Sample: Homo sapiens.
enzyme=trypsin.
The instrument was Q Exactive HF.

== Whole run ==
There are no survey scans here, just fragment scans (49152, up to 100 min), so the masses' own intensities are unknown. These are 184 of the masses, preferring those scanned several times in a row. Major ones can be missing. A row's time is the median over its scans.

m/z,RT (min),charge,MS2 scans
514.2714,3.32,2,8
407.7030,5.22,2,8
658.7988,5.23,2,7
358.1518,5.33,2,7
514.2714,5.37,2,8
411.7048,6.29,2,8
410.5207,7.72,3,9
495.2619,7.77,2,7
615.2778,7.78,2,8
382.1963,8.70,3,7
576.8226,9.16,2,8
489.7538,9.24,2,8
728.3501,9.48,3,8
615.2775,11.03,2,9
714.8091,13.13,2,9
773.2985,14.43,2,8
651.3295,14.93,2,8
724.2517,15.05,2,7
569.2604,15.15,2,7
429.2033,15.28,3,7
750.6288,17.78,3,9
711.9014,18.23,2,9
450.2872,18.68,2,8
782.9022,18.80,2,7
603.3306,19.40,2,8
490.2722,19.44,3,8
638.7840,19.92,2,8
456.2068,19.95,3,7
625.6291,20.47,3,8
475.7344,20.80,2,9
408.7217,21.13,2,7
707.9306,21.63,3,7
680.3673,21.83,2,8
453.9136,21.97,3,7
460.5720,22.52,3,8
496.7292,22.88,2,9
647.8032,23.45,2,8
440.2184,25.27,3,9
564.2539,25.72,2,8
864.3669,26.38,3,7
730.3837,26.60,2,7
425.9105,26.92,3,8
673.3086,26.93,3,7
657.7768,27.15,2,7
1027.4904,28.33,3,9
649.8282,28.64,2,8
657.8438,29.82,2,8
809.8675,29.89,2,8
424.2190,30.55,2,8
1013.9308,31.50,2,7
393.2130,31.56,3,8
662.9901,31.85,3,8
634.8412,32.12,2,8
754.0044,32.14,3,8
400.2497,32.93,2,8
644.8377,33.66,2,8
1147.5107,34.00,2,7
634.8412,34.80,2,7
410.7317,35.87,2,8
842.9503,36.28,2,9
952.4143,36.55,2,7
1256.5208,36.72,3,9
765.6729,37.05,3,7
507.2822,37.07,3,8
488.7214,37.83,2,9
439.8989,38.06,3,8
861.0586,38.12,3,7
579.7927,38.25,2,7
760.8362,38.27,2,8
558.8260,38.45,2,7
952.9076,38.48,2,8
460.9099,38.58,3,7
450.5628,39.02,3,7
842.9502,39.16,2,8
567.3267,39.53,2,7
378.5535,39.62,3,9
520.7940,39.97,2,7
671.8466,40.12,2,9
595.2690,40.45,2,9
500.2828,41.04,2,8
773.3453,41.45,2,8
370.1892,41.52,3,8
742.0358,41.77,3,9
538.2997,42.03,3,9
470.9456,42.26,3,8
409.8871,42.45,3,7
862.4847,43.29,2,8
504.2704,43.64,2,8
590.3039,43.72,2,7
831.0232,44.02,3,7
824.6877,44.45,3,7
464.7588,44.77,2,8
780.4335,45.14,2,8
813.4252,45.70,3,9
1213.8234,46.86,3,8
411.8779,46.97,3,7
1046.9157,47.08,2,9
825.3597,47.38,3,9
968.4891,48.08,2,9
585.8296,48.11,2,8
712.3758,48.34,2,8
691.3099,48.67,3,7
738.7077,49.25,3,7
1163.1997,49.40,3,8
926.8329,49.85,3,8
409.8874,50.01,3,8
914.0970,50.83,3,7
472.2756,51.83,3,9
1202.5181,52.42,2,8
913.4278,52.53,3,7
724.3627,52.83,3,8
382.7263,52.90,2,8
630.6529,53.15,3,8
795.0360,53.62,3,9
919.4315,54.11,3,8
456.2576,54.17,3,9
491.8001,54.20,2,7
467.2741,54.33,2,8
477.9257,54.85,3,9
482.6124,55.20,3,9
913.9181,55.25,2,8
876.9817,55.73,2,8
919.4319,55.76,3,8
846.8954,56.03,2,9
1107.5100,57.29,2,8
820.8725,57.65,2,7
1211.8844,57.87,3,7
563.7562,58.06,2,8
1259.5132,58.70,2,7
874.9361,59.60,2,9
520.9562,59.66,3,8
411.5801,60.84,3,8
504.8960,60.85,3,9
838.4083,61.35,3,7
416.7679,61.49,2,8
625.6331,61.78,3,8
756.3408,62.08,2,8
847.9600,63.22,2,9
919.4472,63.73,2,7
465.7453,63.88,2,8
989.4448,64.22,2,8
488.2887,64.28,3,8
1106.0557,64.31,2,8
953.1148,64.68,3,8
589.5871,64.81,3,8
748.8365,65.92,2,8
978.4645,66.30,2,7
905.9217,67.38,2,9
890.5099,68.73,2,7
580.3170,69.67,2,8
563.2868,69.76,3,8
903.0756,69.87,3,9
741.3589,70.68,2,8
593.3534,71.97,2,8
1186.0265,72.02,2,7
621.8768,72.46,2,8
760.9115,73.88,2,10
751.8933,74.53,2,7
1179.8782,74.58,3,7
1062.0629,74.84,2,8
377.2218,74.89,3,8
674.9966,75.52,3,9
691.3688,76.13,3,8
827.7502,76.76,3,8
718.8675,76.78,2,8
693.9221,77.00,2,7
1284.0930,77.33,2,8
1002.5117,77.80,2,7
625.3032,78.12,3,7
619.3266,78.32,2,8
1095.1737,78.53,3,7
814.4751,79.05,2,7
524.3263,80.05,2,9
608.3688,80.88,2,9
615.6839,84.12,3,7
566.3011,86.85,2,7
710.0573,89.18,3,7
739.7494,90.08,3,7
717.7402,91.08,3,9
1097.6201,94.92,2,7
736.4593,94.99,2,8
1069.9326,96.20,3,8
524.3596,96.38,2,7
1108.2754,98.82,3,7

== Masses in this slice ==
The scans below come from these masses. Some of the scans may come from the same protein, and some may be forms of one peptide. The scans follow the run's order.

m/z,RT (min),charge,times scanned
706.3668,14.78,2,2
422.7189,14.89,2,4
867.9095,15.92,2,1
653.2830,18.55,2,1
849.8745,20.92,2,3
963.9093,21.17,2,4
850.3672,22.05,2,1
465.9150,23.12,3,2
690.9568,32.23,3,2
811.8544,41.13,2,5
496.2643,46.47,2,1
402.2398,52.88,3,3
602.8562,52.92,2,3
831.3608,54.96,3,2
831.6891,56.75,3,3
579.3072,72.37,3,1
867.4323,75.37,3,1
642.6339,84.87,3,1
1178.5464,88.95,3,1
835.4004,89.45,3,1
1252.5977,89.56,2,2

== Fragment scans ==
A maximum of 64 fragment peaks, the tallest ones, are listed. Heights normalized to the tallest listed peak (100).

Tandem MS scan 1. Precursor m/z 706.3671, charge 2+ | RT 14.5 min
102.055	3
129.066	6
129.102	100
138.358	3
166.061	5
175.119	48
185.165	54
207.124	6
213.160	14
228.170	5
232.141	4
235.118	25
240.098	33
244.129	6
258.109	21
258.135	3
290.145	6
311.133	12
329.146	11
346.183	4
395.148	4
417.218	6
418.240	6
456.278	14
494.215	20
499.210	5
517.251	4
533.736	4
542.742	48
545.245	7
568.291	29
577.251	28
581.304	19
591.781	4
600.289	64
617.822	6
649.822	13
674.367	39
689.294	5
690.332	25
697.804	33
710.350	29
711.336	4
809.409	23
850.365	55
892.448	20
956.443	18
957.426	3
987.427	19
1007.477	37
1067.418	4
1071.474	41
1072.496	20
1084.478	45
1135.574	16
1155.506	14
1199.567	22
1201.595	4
Suggested sequence: LVKDM[Oxidation]VEYKDR [0.99]
Protein: Afamin (AFM, P43652)
Peak annotations:
175.119  y(1)
290.145  y(2)
418.240  y(3)
581.304  y(4)
710.350  y(5)
809.409  y(6)
956.443  y(7)
1071.474  y(8)
1199.567  y(9)
600.289  y(9)²⁺
649.822  y(10)²⁺
213.160  b(2)
456.278  b(4)
892.448  y(7)-CH4SO
1007.477  y(8)-CH4SO
1135.574  y(9)-CH4SO
568.291  y(9)-CH4SO²⁺
591.781  y(9)-NH3²⁺
617.822  y(10)-CH4SO²⁺
185.165  a(2)
674.367  parent-CH4SO²⁺
102.055  immonium E
Probably co-isolated: EQAPHC[Carbamidomethyl]IC[Carbamidomethyl]ANGR, 2+, precursor 706.81. Ions: y(2) 232.141, b(2) 258.109, b(3) 329.146, y(3) 346.183, y(4) 417.218, y(5) 577.251, y(6) 690.332, y(7) 850.365, y(8) 987.427, y(9) 1084.478, y(10) 1155.506

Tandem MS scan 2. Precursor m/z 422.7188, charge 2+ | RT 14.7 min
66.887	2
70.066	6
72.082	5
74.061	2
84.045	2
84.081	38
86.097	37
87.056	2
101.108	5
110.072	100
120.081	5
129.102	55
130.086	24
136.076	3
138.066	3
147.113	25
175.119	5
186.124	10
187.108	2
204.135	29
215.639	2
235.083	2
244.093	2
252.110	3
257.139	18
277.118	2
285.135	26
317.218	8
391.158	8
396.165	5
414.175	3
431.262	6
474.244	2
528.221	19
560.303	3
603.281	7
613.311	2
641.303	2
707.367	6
Suggested sequence: HFQ[Deamidated]NLGK [0.99]
Protein: Afamin (AFM, P43652)
Peak annotations:
147.113  y(1)
204.135  y(2)
317.218  y(3)
431.262  y(4)
560.303  y(5)
707.367  y(6)
285.135  b(2)
414.175  b(3)
528.221  b(4)
641.303  b(5)
129.102  y(1)-H2O
130.086  y(1)-NH3
186.124  y(2)-H2O
187.108  y(2)-NH3
396.165  b(3)-H2O
257.139  a(2)
613.311  a(5)
244.093  int. Q[Deamidated]N
277.118  int. FQ[Deamidated]
391.158  int. FQ[Deamidated]N
84.081  immonium K-NH3
86.097  immonium L/I
87.056  immonium N
101.108  immonium K
110.072  immonium H
120.081  immonium F

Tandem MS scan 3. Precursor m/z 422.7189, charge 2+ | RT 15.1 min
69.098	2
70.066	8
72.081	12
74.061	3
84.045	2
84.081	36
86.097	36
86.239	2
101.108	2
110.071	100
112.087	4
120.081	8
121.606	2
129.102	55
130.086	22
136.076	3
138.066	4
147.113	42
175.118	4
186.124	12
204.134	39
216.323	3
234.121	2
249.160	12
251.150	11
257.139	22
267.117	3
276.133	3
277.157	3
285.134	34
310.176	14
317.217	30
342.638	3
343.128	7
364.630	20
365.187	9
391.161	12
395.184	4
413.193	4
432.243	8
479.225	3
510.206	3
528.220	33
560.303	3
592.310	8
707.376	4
Same precursor as scan 2 and at about the same time. A modification may sit on another residue here, which would move the fragments between the two sites. Recurring here: scan 2's b(2), b(4), y(1), y(2), y(3), y(5) and y(6).
Suggested sequence: HFQN[Deamidated]LGK [0.99]
Protein: Afamin (AFM, P43652)
Peak annotations:
147.113  y(1)
204.134  y(2)
317.217  y(3)
432.243  y(4)
560.303  y(5)
707.376  y(6)
285.134  b(2)
413.193  b(3)
528.220  b(4)
129.102  y(1)-H2O
130.086  y(1)-NH3
186.124  y(2)-H2O
395.184  b(3)-H2O
510.206  b(4)-H2O
257.139  a(2)
276.133  int. FQ
391.161  int. FQN[Deamidated]
84.045  immonium Q-NH3
84.081  immonium K-NH3
86.097  immonium L/I
101.108  immonium K
110.071  immonium H
120.081  immonium F

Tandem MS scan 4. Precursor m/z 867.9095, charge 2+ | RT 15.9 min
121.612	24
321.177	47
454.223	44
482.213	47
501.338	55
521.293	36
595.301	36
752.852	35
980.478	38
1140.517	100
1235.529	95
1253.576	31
Suggested sequence: VMNHIC[Carbamidomethyl]SKQ[Deamidated]DSISSK [0.80]
Protein: Afamin (AFM, P43652), if the peptide is right
Peak annotations:
321.177  y(3)
521.293  y(5)
980.478  y(9)
1140.517  y(10)
752.852  y(13)²⁺
482.213  b(4)
595.301  b(5)
454.223  a(4)

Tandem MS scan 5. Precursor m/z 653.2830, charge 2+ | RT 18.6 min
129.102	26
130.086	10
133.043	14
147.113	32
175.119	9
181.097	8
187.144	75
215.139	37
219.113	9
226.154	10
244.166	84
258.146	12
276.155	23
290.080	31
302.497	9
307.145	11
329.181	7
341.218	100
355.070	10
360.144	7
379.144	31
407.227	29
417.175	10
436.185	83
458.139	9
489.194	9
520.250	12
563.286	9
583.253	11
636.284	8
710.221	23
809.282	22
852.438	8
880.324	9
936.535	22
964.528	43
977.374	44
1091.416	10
Suggested sequence: TINPAVDHC[Trioxidation]C[Carbamidomethyl]K [0.90]
Protein: Afamin (AFM, P43652)
Peak annotations:
147.113  y(1)
307.145  y(2)
458.139  y(3)
710.221  y(5)
809.282  y(6)
880.324  y(7)
977.374  y(8)
489.194  y(8)²⁺
1091.416  y(9)
215.139  b(2)
329.181  b(3)
129.102  y(1)-H2O
130.086  y(1)-NH3
187.144  a(2)
520.250  int. PAVDH
133.043  immonium C(cam)

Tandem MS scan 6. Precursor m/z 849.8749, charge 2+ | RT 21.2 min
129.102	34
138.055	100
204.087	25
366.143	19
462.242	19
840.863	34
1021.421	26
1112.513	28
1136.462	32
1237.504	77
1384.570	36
Suggested sequence: EGKFTDSENVC[Carbamidomethyl]QER [0.90]
Protein: Afamin (AFM, P43652)
Peak annotations:
1021.421  y(8)
1136.462  y(9)
1237.504  y(10)
1384.570  y(11)
462.242  b(4)
840.863  parent-H2O²⁺

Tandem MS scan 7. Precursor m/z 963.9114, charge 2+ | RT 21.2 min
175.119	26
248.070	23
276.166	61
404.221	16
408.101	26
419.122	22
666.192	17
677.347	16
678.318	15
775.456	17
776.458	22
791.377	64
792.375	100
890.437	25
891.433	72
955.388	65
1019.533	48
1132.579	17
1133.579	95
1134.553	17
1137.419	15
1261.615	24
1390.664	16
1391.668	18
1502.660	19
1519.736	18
Suggested sequence: SC[Carbamidomethyl]C[Carbamidomethyl]EEQNKVN[Deamidated]C[Carbamidomethyl]LQTR [0.70]; SC[Carbamidomethyl]C[Carbamidomethyl]EEQNKVNC[Carbamidomethyl]LQ[Deamidated]TR [0.25]
Localization is not certain.
Protein: Afamin (AFM, P43652)
Peak annotations for the first candidate:
175.119  y(1)
276.166  y(2)
404.221  y(3)
677.347  y(5)
792.375  y(6)
891.433  y(7)
1019.533  y(8)
1133.579  y(9)
1261.615  y(10)
1390.664  y(11)
1519.736  y(12)
248.070  b(2)
408.101  b(3)
666.192  b(5)
955.388  parent-NH3²⁺
419.122  int. C[Carbamidomethyl]EE
1391.668  y(11) 13C

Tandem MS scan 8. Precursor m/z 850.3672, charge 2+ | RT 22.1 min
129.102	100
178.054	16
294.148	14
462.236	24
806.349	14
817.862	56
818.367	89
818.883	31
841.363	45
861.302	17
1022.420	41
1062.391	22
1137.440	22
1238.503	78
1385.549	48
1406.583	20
Compared with scan 6, this peptide measures about 0.98 Da heavier. Shared peaks include scan 6's b(4). Shifted by that mass: that scan's y(8) to 1022.420, y(9) to 1137.440, y(10) to 1238.503, y(11) to 1385.549.
Suggested sequence: EGKFTDSENVC[Carbamidomethyl]Q[Deamidated]ER [0.60]; EGKFTDSEN[Deamidated]VC[Carbamidomethyl]QER [0.25]
Localization is not certain.
Protein: Afamin (AFM, P43652)
Peak annotations for the first candidate:
806.349  y(6)
1022.420  y(8)
1137.440  y(9)
1238.503  y(10)
1385.549  y(11)
462.236  b(4)
841.363  parent-H2O²⁺

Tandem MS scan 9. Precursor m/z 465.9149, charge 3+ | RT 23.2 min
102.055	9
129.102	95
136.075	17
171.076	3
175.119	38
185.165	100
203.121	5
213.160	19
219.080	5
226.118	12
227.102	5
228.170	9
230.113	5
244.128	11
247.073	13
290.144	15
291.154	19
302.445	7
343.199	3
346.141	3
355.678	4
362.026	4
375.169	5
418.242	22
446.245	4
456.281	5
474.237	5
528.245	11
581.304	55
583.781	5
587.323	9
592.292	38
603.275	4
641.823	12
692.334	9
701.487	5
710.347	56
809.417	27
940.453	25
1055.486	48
Relative to scan 1, this peptide measures about 16.00 Da lighter. Shared peaks include that scan's b(2), b(4), y(1), y(2), y(3), y(4), y(5) and y(6). Moved by the same mass, divided by the ion's charge: that scan's y(7) to 940.453, y(8) to 1055.486, y(9)²⁺ to 592.292, y(10)²⁺ to 641.823.
Suggested sequence: LVKDMVEYKDR [0.99]
Protein: Afamin (AFM, P43652)
Peak annotations:
175.119  y(1)
290.144  y(2)
418.242  y(3)
581.304  y(4)
291.154  y(4)²⁺
710.347  y(5)
355.678  y(5)²⁺
809.417  y(6)
940.453  y(7)
1055.486  y(8)
528.245  y(8)²⁺
592.292  y(9)²⁺
641.823  y(10)²⁺
213.160  b(2)
456.281  b(4)
587.323  b(5)
692.334  y(5)-H2O
583.781  y(9)-NH3²⁺
185.165  a(2)
219.080  int. DM-CO
228.170  int. VK
244.128  int. KD
247.073  int. DM
343.199  int. VKD
346.141  int. DMV
375.169  int. KDM
474.237  int. VKDM
102.055  immonium E
136.075  immonium Y

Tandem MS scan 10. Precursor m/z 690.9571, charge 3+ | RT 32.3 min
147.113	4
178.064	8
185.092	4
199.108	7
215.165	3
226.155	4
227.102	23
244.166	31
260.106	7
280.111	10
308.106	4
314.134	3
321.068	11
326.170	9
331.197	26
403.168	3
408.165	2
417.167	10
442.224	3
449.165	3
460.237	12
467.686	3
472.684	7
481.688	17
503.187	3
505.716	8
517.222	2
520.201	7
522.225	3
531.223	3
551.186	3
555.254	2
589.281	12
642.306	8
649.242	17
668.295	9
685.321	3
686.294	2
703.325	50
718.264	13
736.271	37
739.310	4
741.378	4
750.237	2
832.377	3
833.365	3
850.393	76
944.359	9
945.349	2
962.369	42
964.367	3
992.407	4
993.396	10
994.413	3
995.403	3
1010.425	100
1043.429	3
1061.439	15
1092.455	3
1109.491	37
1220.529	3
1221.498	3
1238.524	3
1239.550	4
Suggested sequence: C[Carbamidomethyl]C[Carbamidomethyl]KAESPEVC[Carbamidomethyl]FNEESPK [0.99]
Protein: Afamin (AFM, P43652)
Peak annotations:
147.113  y(1)
244.166  y(2)
331.197  y(3)
460.237  y(4)
589.281  y(5)
703.325  y(6)
850.393  y(7)
1010.425  y(8)
505.716  y(8)²⁺
1109.491  y(9)
555.254  y(9)²⁺
1238.524  y(10)
668.295  y(11)²⁺
321.068  b(2)
449.165  b(3)
520.201  b(4)
649.242  b(5)
736.271  b(6)
417.167  b(7)²⁺
962.369  b(8)
481.688  b(8)²⁺
1061.439  b(9)
531.223  b(9)²⁺
226.155  y(2)-H2O
685.321  y(6)-H2O
686.294  y(6)-NH3
832.377  y(7)-H2O
833.365  y(7)-NH3
992.407  y(8)-H2O
993.396  y(8)-NH3
1092.455  y(9)-NH3
1220.529  y(10)-H2O
1221.498  y(10)-NH3
718.264  b(6)-H2O
408.165  b(7)-H2O²⁺
944.359  b(8)-H2O
945.349  b(8)-NH3
472.684  b(8)-H2O²⁺
1043.429  b(9)-H2O
185.092  int. SP
199.108  int. PE-CO
227.102  int. PE
260.106  int. VC[Carbamidomethyl]
280.111  int. C[Carbamidomethyl]F-CO
308.106  int. C[Carbamidomethyl]F
314.134  int. ESP
326.170  int. PEV

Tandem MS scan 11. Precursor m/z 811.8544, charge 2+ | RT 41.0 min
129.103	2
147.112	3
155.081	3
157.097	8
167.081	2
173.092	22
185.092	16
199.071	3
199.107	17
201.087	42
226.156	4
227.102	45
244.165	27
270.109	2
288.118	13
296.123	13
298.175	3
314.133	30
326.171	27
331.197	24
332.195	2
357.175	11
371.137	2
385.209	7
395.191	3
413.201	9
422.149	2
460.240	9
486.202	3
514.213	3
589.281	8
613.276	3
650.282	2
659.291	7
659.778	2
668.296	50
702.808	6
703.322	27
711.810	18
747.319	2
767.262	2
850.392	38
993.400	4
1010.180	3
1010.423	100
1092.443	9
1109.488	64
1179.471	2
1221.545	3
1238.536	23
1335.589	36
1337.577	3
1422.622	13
Against scan 10, the neutral mass is about 448.16 Da lighter. The peaks in common include scan 10's y(4), y(5), y(6), y(7), y(8), y(9), y(10) and y(11)²⁺. Moved by the same mass: scan 10's b(5) to 201.087 (b(2) here), b(6) to 288.118 (b(3) here), b(8) to 514.213 (b(5) here), b(9) to 613.276 (b(6) here).
Suggested sequence: AESPEVC[Carbamidomethyl]FNEESPK [0.99]
Protein: Afamin (AFM, P43652)
Peak annotations:
147.112  y(1)
244.165  y(2)
331.197  y(3)
460.240  y(4)
589.281  y(5)
703.322  y(6)
850.392  y(7)
1010.423  y(8)
1109.488  y(9)
1238.536  y(10)
1335.589  y(11)
668.296  y(11)²⁺
1422.622  y(12)
711.810  y(12)²⁺
201.087  b(2)
288.118  b(3)
514.213  b(5)
613.276  b(6)
129.103  y(1)-H2O
226.156  y(2)-H2O
993.400  y(8)-NH3
659.291  y(11)-H2O²⁺
659.778  y(11)-NH3²⁺
702.808  y(12)-H2O²⁺
270.109  b(3)-H2O
173.092  a(2)
157.097  int. SP-CO
167.081  int. SP-H2O
185.092  int. SP
199.107  int. PE-CO
227.102  int. PE
296.123  int. ESP-H2O
314.133  int. ESP
326.171  int. PEV
413.201  int. SPEV
422.149  int. C[Carbamidomethyl]FN
486.202  int. PEVC[Carbamidomethyl]

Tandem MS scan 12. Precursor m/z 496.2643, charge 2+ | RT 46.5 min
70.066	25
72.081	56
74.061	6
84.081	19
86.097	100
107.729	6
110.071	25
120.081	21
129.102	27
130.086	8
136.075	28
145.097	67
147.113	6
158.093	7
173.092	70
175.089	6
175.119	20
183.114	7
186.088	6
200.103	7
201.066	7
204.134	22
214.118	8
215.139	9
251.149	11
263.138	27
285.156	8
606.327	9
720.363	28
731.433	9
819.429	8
Suggested sequence: TAVNALW[Dioxidation]GK [0.85]
Protein: Hemoglobin subunit delta (HBD, P02042) (or a close relative)
Peak annotations:
147.113  y(1)
204.134  y(2)
606.327  y(5)
720.363  y(6)
819.429  y(7)
173.092  b(2)
129.102  y(1)-H2O
130.086  y(1)-NH3
74.061  a(1)
145.097  a(2)
158.093  int. NA-CO
186.088  int. NA
214.118  int. VN
285.156  int. AVN
72.081  immonium V
84.081  immonium K-NH3
86.097  immonium L/I

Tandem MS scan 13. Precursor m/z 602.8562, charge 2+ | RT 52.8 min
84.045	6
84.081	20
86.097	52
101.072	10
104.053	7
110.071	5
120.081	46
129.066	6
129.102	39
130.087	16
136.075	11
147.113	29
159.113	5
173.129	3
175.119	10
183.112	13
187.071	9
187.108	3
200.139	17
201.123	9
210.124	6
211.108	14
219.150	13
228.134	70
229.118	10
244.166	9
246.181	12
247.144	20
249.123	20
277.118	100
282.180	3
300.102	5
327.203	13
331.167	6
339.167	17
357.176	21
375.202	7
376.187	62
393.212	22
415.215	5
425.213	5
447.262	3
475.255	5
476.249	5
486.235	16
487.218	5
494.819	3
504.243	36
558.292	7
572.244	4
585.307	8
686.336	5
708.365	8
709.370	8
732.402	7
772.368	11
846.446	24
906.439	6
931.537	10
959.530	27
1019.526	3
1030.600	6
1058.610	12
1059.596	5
Suggested sequence: TDRFLVNLVK [0.99]
Protein: Afamin (AFM, P43652)
Peak annotations:
147.113  y(1)
246.181  y(2)
494.819  y(8)²⁺
732.402  b(6)
846.446  b(7)
959.530  b(8)
129.102  y(1)-H2O
130.087  y(1)-NH3
415.215  b(7)-NH3²⁺
931.537  a(8)
327.203  int. LVN
84.081  immonium K-NH3
86.097  immonium L/I
120.081  immonium F

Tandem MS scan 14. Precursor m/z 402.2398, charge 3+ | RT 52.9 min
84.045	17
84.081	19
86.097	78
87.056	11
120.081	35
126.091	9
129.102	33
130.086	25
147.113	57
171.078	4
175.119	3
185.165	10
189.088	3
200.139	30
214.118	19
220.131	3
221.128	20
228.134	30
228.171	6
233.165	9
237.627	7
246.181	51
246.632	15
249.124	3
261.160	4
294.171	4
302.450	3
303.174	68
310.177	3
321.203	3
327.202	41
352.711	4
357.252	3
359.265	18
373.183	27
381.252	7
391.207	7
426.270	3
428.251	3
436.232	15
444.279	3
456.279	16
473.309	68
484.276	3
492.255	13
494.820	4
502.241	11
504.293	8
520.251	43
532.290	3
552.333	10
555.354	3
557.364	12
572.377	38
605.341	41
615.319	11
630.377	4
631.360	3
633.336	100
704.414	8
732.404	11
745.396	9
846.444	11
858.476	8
The same neutral mass as scan 13, at another charge and at about the same time. Recurring here: scan 13's b(6), b(7), y(1), y(2) and y(8)²⁺.
Suggested sequence: TDRFLVNLVK [0.99]
Protein: Afamin (AFM, P43652)
Peak annotations:
147.113  y(1)
246.181  y(2)
359.265  y(3)
473.309  y(4)
572.377  y(5)
494.820  y(8)²⁺
552.333  y(9)²⁺
373.183  b(3)
520.251  b(4)
633.336  b(5)
732.404  b(6)
846.444  b(7)
129.102  y(1)-H2O
130.086  y(1)-NH3
228.171  y(2)-H2O
456.279  y(4)-NH3
555.354  y(5)-NH3
502.241  b(4)-H2O
189.088  a(2)
492.255  a(4)
605.341  a(5)
704.414  a(6)
200.139  int. NL-CO
214.118  int. VN
228.134  int. NL
233.165  int. FL-CO
261.160  int. FL
327.202  int. LVN
426.270  int. VNLV
532.290  int. DRFL
84.081  immonium K-NH3
86.097  immonium L/I
87.056  immonium N
120.081  immonium F

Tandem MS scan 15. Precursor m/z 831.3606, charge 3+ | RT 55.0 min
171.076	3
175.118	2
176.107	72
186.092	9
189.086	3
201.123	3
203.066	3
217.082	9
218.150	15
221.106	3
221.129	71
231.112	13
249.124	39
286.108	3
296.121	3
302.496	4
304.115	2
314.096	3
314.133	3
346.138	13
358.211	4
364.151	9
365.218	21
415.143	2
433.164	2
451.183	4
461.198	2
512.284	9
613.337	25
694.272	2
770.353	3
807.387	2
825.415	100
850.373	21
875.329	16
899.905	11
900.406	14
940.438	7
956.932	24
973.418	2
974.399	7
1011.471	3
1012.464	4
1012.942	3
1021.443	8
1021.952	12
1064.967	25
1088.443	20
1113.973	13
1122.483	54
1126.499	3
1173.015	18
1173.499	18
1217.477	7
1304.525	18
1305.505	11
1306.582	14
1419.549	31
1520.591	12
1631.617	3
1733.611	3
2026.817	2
Suggested sequence: FTDSENVC[Carbamidomethyl]QERDADPDTFFAK [0.99]
Protein: Afamin (AFM, P43652)
Peak annotations:
218.150  y(2)
365.218  y(3)
512.284  y(4)
613.337  y(5)
825.415  y(7)
940.438  y(8)
1011.471  y(9)
1126.499  y(10)
770.353  y(13)²⁺
850.373  y(14)²⁺
899.905  y(15)²⁺
956.932  y(16)²⁺
1021.443  y(17)²⁺
1064.967  y(18)²⁺
1122.483  y(19)²⁺
1173.015  y(20)²⁺
249.124  b(2)
364.151  b(3)
451.183  b(4)
694.272  b(6)
1173.499  b(20)²⁺
201.123  y(2)-NH3
1012.464  y(17)-H2O²⁺
1012.942  y(17)-NH3²⁺
1113.973  y(19)-NH3²⁺
231.112  b(2)-H2O
346.138  b(3)-H2O
433.164  b(4)-H2O
221.129  a(2)
189.086  int. TD-CO
203.066  int. DS
217.082  int. TD
304.115  int. TDS
314.133  int. PDT
900.406  y(15)²⁺ 13C
1021.952  y(17)²⁺ 13C

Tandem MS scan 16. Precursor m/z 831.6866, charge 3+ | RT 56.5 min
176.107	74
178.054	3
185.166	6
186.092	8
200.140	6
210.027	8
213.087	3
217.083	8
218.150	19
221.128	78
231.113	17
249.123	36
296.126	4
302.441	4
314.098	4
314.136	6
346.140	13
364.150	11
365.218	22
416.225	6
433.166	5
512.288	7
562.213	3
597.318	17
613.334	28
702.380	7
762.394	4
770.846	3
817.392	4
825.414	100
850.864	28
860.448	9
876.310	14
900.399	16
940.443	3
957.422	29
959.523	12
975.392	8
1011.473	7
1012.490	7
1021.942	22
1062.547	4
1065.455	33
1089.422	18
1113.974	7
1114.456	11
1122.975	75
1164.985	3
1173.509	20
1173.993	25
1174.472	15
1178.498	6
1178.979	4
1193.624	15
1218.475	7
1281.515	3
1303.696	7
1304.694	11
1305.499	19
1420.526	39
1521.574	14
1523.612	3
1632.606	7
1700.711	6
Relative to scan 15, this peptide measures about 0.98 Da heavier. The peaks in common include scan 15's b(3), y(2), y(3), y(4), y(5), y(7), y(8) and y(9). Shifted by that mass, divided by the ion's charge: scan 15's b(20)²⁺ to 1173.993, y(13)²⁺ to 770.846, y(14)²⁺ to 850.864, y(15)²⁺ to 900.399, y(16)²⁺ to 957.422.
Suggested sequence: FTDSENVC[Carbamidomethyl]Q[Deamidated]ERDADPDTFFAK [0.95]
Protein: Afamin (AFM, P43652)
Peak annotations:
218.150  y(2)
365.218  y(3)
512.288  y(4)
613.334  y(5)
825.414  y(7)
940.443  y(8)
1011.473  y(9)
770.846  y(13)²⁺
1700.711  y(14)
850.864  y(14)²⁺
900.399  y(15)²⁺
957.422  y(16)²⁺
1021.942  y(17)²⁺
1065.455  y(18)²⁺
1122.975  y(19)²⁺
1173.509  y(20)²⁺
249.123  b(2)
364.150  b(3)
1173.993  b(20)²⁺
200.140  y(2)-H2O
1113.974  y(19)-H2O²⁺
1114.456  y(19)-NH3²⁺
231.113  b(2)-H2O
346.140  b(3)-H2O
433.166  b(4)-H2O
562.213  b(5)-H2O
1164.985  b(20)-H2O²⁺
221.128  a(2)
213.087  int. DP
217.083  int. TD
296.126  int. PDT-H2O
314.136  int. PDT

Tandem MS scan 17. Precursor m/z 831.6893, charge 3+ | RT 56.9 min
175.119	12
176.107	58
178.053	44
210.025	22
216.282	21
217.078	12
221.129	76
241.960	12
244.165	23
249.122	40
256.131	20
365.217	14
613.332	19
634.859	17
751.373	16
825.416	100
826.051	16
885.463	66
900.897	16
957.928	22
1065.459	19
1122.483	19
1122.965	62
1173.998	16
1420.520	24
Suggested sequence: FTDSENVC[Carbamidomethyl]Q[Deamidated]ERDADPDTFFAK [0.45]; FTDSEN[Deamidated]VC[Carbamidomethyl]QERDADPDTFFAK [0.40]
Localization is not certain.
Protein: Afamin (AFM, P43652)
Peak annotations for the first candidate:
365.217  y(3)
613.332  y(5)
825.416  y(7)
1065.459  y(18)²⁺
1122.965  y(19)²⁺
249.122  b(2)
221.129  a(2)

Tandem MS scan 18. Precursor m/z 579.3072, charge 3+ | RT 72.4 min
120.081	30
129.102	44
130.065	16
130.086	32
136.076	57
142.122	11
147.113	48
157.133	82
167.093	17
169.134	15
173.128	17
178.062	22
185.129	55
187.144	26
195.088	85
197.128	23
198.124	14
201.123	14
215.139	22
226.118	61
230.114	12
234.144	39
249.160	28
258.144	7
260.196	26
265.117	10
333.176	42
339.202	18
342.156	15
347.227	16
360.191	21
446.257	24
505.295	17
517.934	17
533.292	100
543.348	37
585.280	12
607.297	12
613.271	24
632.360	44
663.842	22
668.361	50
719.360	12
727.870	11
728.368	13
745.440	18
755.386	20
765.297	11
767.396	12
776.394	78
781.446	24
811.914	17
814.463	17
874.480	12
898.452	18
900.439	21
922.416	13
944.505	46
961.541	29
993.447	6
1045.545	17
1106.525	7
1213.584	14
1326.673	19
Suggested sequence: IAPQLSTEELVSLGEK, carrying a sodium ion in place of a proton (+21.982 Da) at an undetermined site [0.90]
Protein: Afamin (AFM, P43652)
Peak annotations:
147.113  y(1)
333.176  y(3)
167.093  y(3)²⁺
446.257  y(4)
533.292  y(5)
632.360  y(6)
745.440  y(7)
874.480  y(8)
1213.584  y(11)
607.297  y(11)²⁺
1326.673  y(12)
663.842  y(12)²⁺
727.870  y(13)²⁺
776.394  y(14)²⁺
517.934  y(14)³⁺
811.914  y(15)²⁺
185.129  b(2)
129.102  y(1)-H2O
130.086  y(1)-NH3
258.144  y(2)-H2O
719.360  y(13)-NH3²⁺
767.396  y(14)-H2O²⁺
157.133  a(2)
339.202  int. PQL
728.368  y(13)²⁺ 13C

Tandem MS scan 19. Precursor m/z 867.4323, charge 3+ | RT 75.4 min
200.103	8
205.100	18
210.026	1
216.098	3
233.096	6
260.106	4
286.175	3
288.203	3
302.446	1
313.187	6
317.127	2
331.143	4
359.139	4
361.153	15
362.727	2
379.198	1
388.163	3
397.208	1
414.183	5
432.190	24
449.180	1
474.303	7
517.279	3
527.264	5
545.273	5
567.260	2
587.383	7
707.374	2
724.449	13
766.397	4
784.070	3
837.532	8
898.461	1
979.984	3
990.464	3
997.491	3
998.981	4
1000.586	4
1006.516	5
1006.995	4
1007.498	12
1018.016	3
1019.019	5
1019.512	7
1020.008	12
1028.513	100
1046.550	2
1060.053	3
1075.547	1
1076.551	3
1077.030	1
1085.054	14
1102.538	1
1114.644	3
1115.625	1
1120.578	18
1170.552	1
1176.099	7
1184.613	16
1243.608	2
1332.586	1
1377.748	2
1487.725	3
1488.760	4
Suggested sequence: TMQALPYNT[Dehydrated]QGNSNNYLHLSVPR [0.25]; TMQALPYNTQGNS[Dehydrated]NNYLHLSVPR [0.05]; TMQALPYNTQGNSNNYLHLS[Dehydrated]VPR [0.05]
Localization is not certain.
Protein: Complement C3 (C3, Q2UVX4, Bos taurus), a common contaminant, if the peptide is right
Peak annotations for the first candidate:
707.374  y(12)²⁺
898.461  y(16)²⁺
979.984  y(17)²⁺
1028.513  y(18)²⁺
1085.054  y(19)²⁺
1120.578  y(20)²⁺
1184.613  y(21)²⁺
233.096  b(2)
361.153  b(3)
432.190  b(4)
545.273  b(5)
1019.512  y(18)-H2O²⁺
1020.008  y(18)-NH3²⁺
1076.551  y(19)-NH3²⁺
1176.099  y(21)-NH3²⁺
414.183  b(4)-H2O
527.264  b(5)-H2O
1170.552  b(11)-NH3
205.100  a(2)
200.103  int. QA
260.106  int. MQ
313.187  int. QAL

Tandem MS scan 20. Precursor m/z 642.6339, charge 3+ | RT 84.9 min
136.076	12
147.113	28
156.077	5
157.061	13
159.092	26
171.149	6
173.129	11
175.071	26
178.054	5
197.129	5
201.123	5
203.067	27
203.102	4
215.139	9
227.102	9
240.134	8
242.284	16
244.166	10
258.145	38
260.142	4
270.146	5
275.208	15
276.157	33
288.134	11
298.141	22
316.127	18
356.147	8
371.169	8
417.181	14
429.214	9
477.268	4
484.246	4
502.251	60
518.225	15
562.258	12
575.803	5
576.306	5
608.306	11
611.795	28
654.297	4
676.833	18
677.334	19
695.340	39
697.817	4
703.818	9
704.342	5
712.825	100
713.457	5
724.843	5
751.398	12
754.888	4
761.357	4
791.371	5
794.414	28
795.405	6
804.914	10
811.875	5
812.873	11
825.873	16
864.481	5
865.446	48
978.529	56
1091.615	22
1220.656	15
Suggested sequence: SDVGFLPPFPTLDPEEK plus a calcium ion in place of two protons (+37.947 Da), site not determined [0.40]
Protein: Afamin (AFM, P43652), if the peptide is right
Peak annotations:
147.113  y(1)
276.157  y(2)
203.102  y(3)²⁺
502.251  y(4)
654.297  y(11)²⁺
203.067  b(2)
258.145  y(2)-H2O
484.246  y(4)-H2O
795.405  b(8)-H2O
175.071  a(2)
356.147  int. PEE

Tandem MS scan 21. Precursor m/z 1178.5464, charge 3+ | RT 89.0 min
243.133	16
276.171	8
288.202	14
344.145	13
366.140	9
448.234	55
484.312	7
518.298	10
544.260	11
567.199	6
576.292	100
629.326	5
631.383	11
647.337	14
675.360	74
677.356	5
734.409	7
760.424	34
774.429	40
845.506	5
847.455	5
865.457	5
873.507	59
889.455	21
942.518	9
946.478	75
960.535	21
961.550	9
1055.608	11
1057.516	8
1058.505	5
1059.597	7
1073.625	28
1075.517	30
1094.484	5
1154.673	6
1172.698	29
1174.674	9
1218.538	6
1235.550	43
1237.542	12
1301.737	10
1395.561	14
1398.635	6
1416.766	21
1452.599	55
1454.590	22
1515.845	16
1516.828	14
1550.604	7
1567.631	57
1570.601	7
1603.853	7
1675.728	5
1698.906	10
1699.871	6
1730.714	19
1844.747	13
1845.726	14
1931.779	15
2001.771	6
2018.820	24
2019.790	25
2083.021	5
Suggested sequence: IEFKELISLVEDVSSNYDGC[Carbamidomethyl]C[Carbamidomethyl]EGDVVQC[Carbamidomethyl]IR [0.99]
Protein: Afamin (AFM, P43652)
Peak annotations:
288.202  y(2)
448.234  y(3)
576.292  y(4)
675.360  y(5)
774.429  y(6)
889.455  y(7)
946.478  y(8)
1075.517  y(9)
1235.550  y(10)
1452.599  y(12)
1567.631  y(13)
1730.714  y(14)
1844.747  y(15)
1931.779  y(16)
2018.820  y(17)
243.133  b(2)
518.298  b(4)
647.337  b(5)
760.424  b(6)
873.507  b(7)
960.535  b(8)
1073.625  b(9)
1172.698  b(10)
1301.737  b(11)
1416.766  b(12)
1515.845  b(13)
1057.516  y(9)-H2O
1058.505  y(9)-NH3
1218.538  y(10)-NH3
1550.604  y(13)-NH3
2001.771  y(17)-NH3
629.326  b(5)-H2O
942.518  b(8)-H2O
1055.608  b(9)-H2O
1154.673  b(10)-H2O
276.171  int. FK
344.145  int. VED
484.312  int. KELI

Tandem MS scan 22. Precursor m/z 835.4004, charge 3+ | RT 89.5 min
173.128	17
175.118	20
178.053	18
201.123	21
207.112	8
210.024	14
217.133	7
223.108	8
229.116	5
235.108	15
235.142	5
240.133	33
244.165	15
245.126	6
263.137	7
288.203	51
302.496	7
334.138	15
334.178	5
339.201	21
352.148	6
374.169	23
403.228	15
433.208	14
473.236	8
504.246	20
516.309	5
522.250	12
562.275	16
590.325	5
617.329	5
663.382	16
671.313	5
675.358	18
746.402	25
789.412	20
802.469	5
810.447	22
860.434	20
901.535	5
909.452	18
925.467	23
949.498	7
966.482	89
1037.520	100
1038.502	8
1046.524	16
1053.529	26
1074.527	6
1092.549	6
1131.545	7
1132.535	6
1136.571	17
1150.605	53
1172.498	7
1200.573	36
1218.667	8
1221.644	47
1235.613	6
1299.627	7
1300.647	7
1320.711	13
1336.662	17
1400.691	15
Suggested sequence: GIC[Carbamidomethyl]VADPYEVTVM[Oxidation]QDFFIDLR [0.99]
Protein: Complement C3 (C3, Q2UVX4, Bos taurus), a common contaminant
Peak annotations:
175.118  y(1)
288.203  y(2)
403.228  y(3)
516.309  y(4)
663.382  y(5)
810.447  y(6)
925.467  y(7)
1053.529  y(8)
1200.573  y(9)
1299.627  y(10)
1400.691  y(11)
1136.571  y(9)-CH4SO

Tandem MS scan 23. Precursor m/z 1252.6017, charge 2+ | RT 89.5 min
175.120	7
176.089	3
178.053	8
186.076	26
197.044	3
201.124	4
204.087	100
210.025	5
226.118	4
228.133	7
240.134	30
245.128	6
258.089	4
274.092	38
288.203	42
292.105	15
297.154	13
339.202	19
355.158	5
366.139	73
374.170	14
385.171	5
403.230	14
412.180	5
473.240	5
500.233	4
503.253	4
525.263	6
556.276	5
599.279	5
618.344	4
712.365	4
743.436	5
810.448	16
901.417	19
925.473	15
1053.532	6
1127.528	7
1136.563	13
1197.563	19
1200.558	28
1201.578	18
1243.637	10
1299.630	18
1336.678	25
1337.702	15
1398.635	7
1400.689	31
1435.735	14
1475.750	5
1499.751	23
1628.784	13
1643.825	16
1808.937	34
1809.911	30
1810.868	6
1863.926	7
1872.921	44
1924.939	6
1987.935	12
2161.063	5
Same neutral mass as scan 22, at another charge and at about the same time. The peaks in common include scan 22's y(2), y(3), y(6), y(7), y(8), y(9), y(10) and y(11).
Suggested sequence: GIC[Carbamidomethyl]VADPYEVTVM[Oxidation]QDFFIDLR [0.99]
Protein: Complement C3 (C3, Q2UVX4, Bos taurus), a common contaminant
Peak annotations:
175.120  y(1)
288.203  y(2)
403.230  y(3)
810.448  y(6)
925.473  y(7)
1053.532  y(8)
1200.558  y(9)
1299.630  y(10)
1400.689  y(11)
1499.751  y(12)
1628.784  y(13)
1136.563  y(9)-CH4SO
1336.678  y(11)-CH4SO

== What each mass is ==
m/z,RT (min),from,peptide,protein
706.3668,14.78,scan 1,LVKDM[Oxidation]VEYKDR,AFM
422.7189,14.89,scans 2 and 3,HFQN[Deamidated]LGK,AFM
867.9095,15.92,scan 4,VMNHIC[Carbamidomethyl]SKQ[Deamidated]DSISSK (uncertain),"AFM, if the peptide is right"
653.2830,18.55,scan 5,TINPAVDHC[Trioxidation]C[Carbamidomethyl]K,AFM
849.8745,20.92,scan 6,EGKFTDSENVC[Carbamidomethyl]QER,AFM
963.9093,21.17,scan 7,SC[Carbamidomethyl]C[Carbamidomethyl]EEQNKVN[Deamidated]C[Carbamidomethyl]LQTR (site uncertain),AFM
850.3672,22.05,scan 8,EGKFTDSENVC[Carbamidomethyl]Q[Deamidated]ER (site uncertain),AFM
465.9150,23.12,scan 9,LVKDMVEYKDR,AFM
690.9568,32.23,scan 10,C[Carbamidomethyl]C[Carbamidomethyl]KAESPEVC[Carbamidomethyl]FNEESPK,AFM
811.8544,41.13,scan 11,AESPEVC[Carbamidomethyl]FNEESPK,AFM
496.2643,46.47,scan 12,TAVNALW[Dioxidation]GK,HBD (or a close relative)
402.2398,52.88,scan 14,TDRFLVNLVK,AFM
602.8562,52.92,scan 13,TDRFLVNLVK,AFM
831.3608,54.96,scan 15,FTDSENVC[Carbamidomethyl]QERDADPDTFFAK,AFM
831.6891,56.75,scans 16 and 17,FTDSENVC[Carbamidomethyl]Q[Deamidated]ERDADPDTFFAK,AFM
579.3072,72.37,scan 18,"IAPQLSTEELVSLGEK, carrying a sodium ion in place of a proton (+21.982 Da) at an undetermined site",AFM
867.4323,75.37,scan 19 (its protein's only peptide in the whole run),TMQALPYNT[Dehydrated]QGNSNNYLHLSVPR (only a guess),"C3 of Bos taurus, a contaminant, if the peptide is right (rests on one peptide)"
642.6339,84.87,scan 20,SDVGFLPPFPTLDPEEK + a calcium ion in place of two protons (+37.947 Da) (site open) (only a guess),"AFM, if the peptide is right"
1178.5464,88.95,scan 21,IEFKELISLVEDVSSNYDGC[Carbamidomethyl]C[Carbamidomethyl]EGDVVQC[Carbamidomethyl]IR,AFM
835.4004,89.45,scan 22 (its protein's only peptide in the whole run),GIC[Carbamidomethyl]VADPYEVTVM[Oxidation]QDFFIDLR,"C3 of Bos taurus, a contaminant (rests on one peptide)"
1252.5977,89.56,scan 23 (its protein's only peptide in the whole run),GIC[Carbamidomethyl]VADPYEVTVM[Oxidation]QDFFIDLR,"C3 of Bos taurus, a contaminant (rests on one peptide)"

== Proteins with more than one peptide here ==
- Scans 1, 2, 3, 5, 6, 7, 8, 9, 10, 11, 13, 14, 15, 16, 17, 18 and 21: 11 peptides of Afamin (AFM, P43652). These scans cover residues 66-76, 191-205, 250-279, 330-353, 418-424, 438-453, 490-500, 547-556 and 580-596 of its 599 residues. Scans 4 and 20 may belong here too.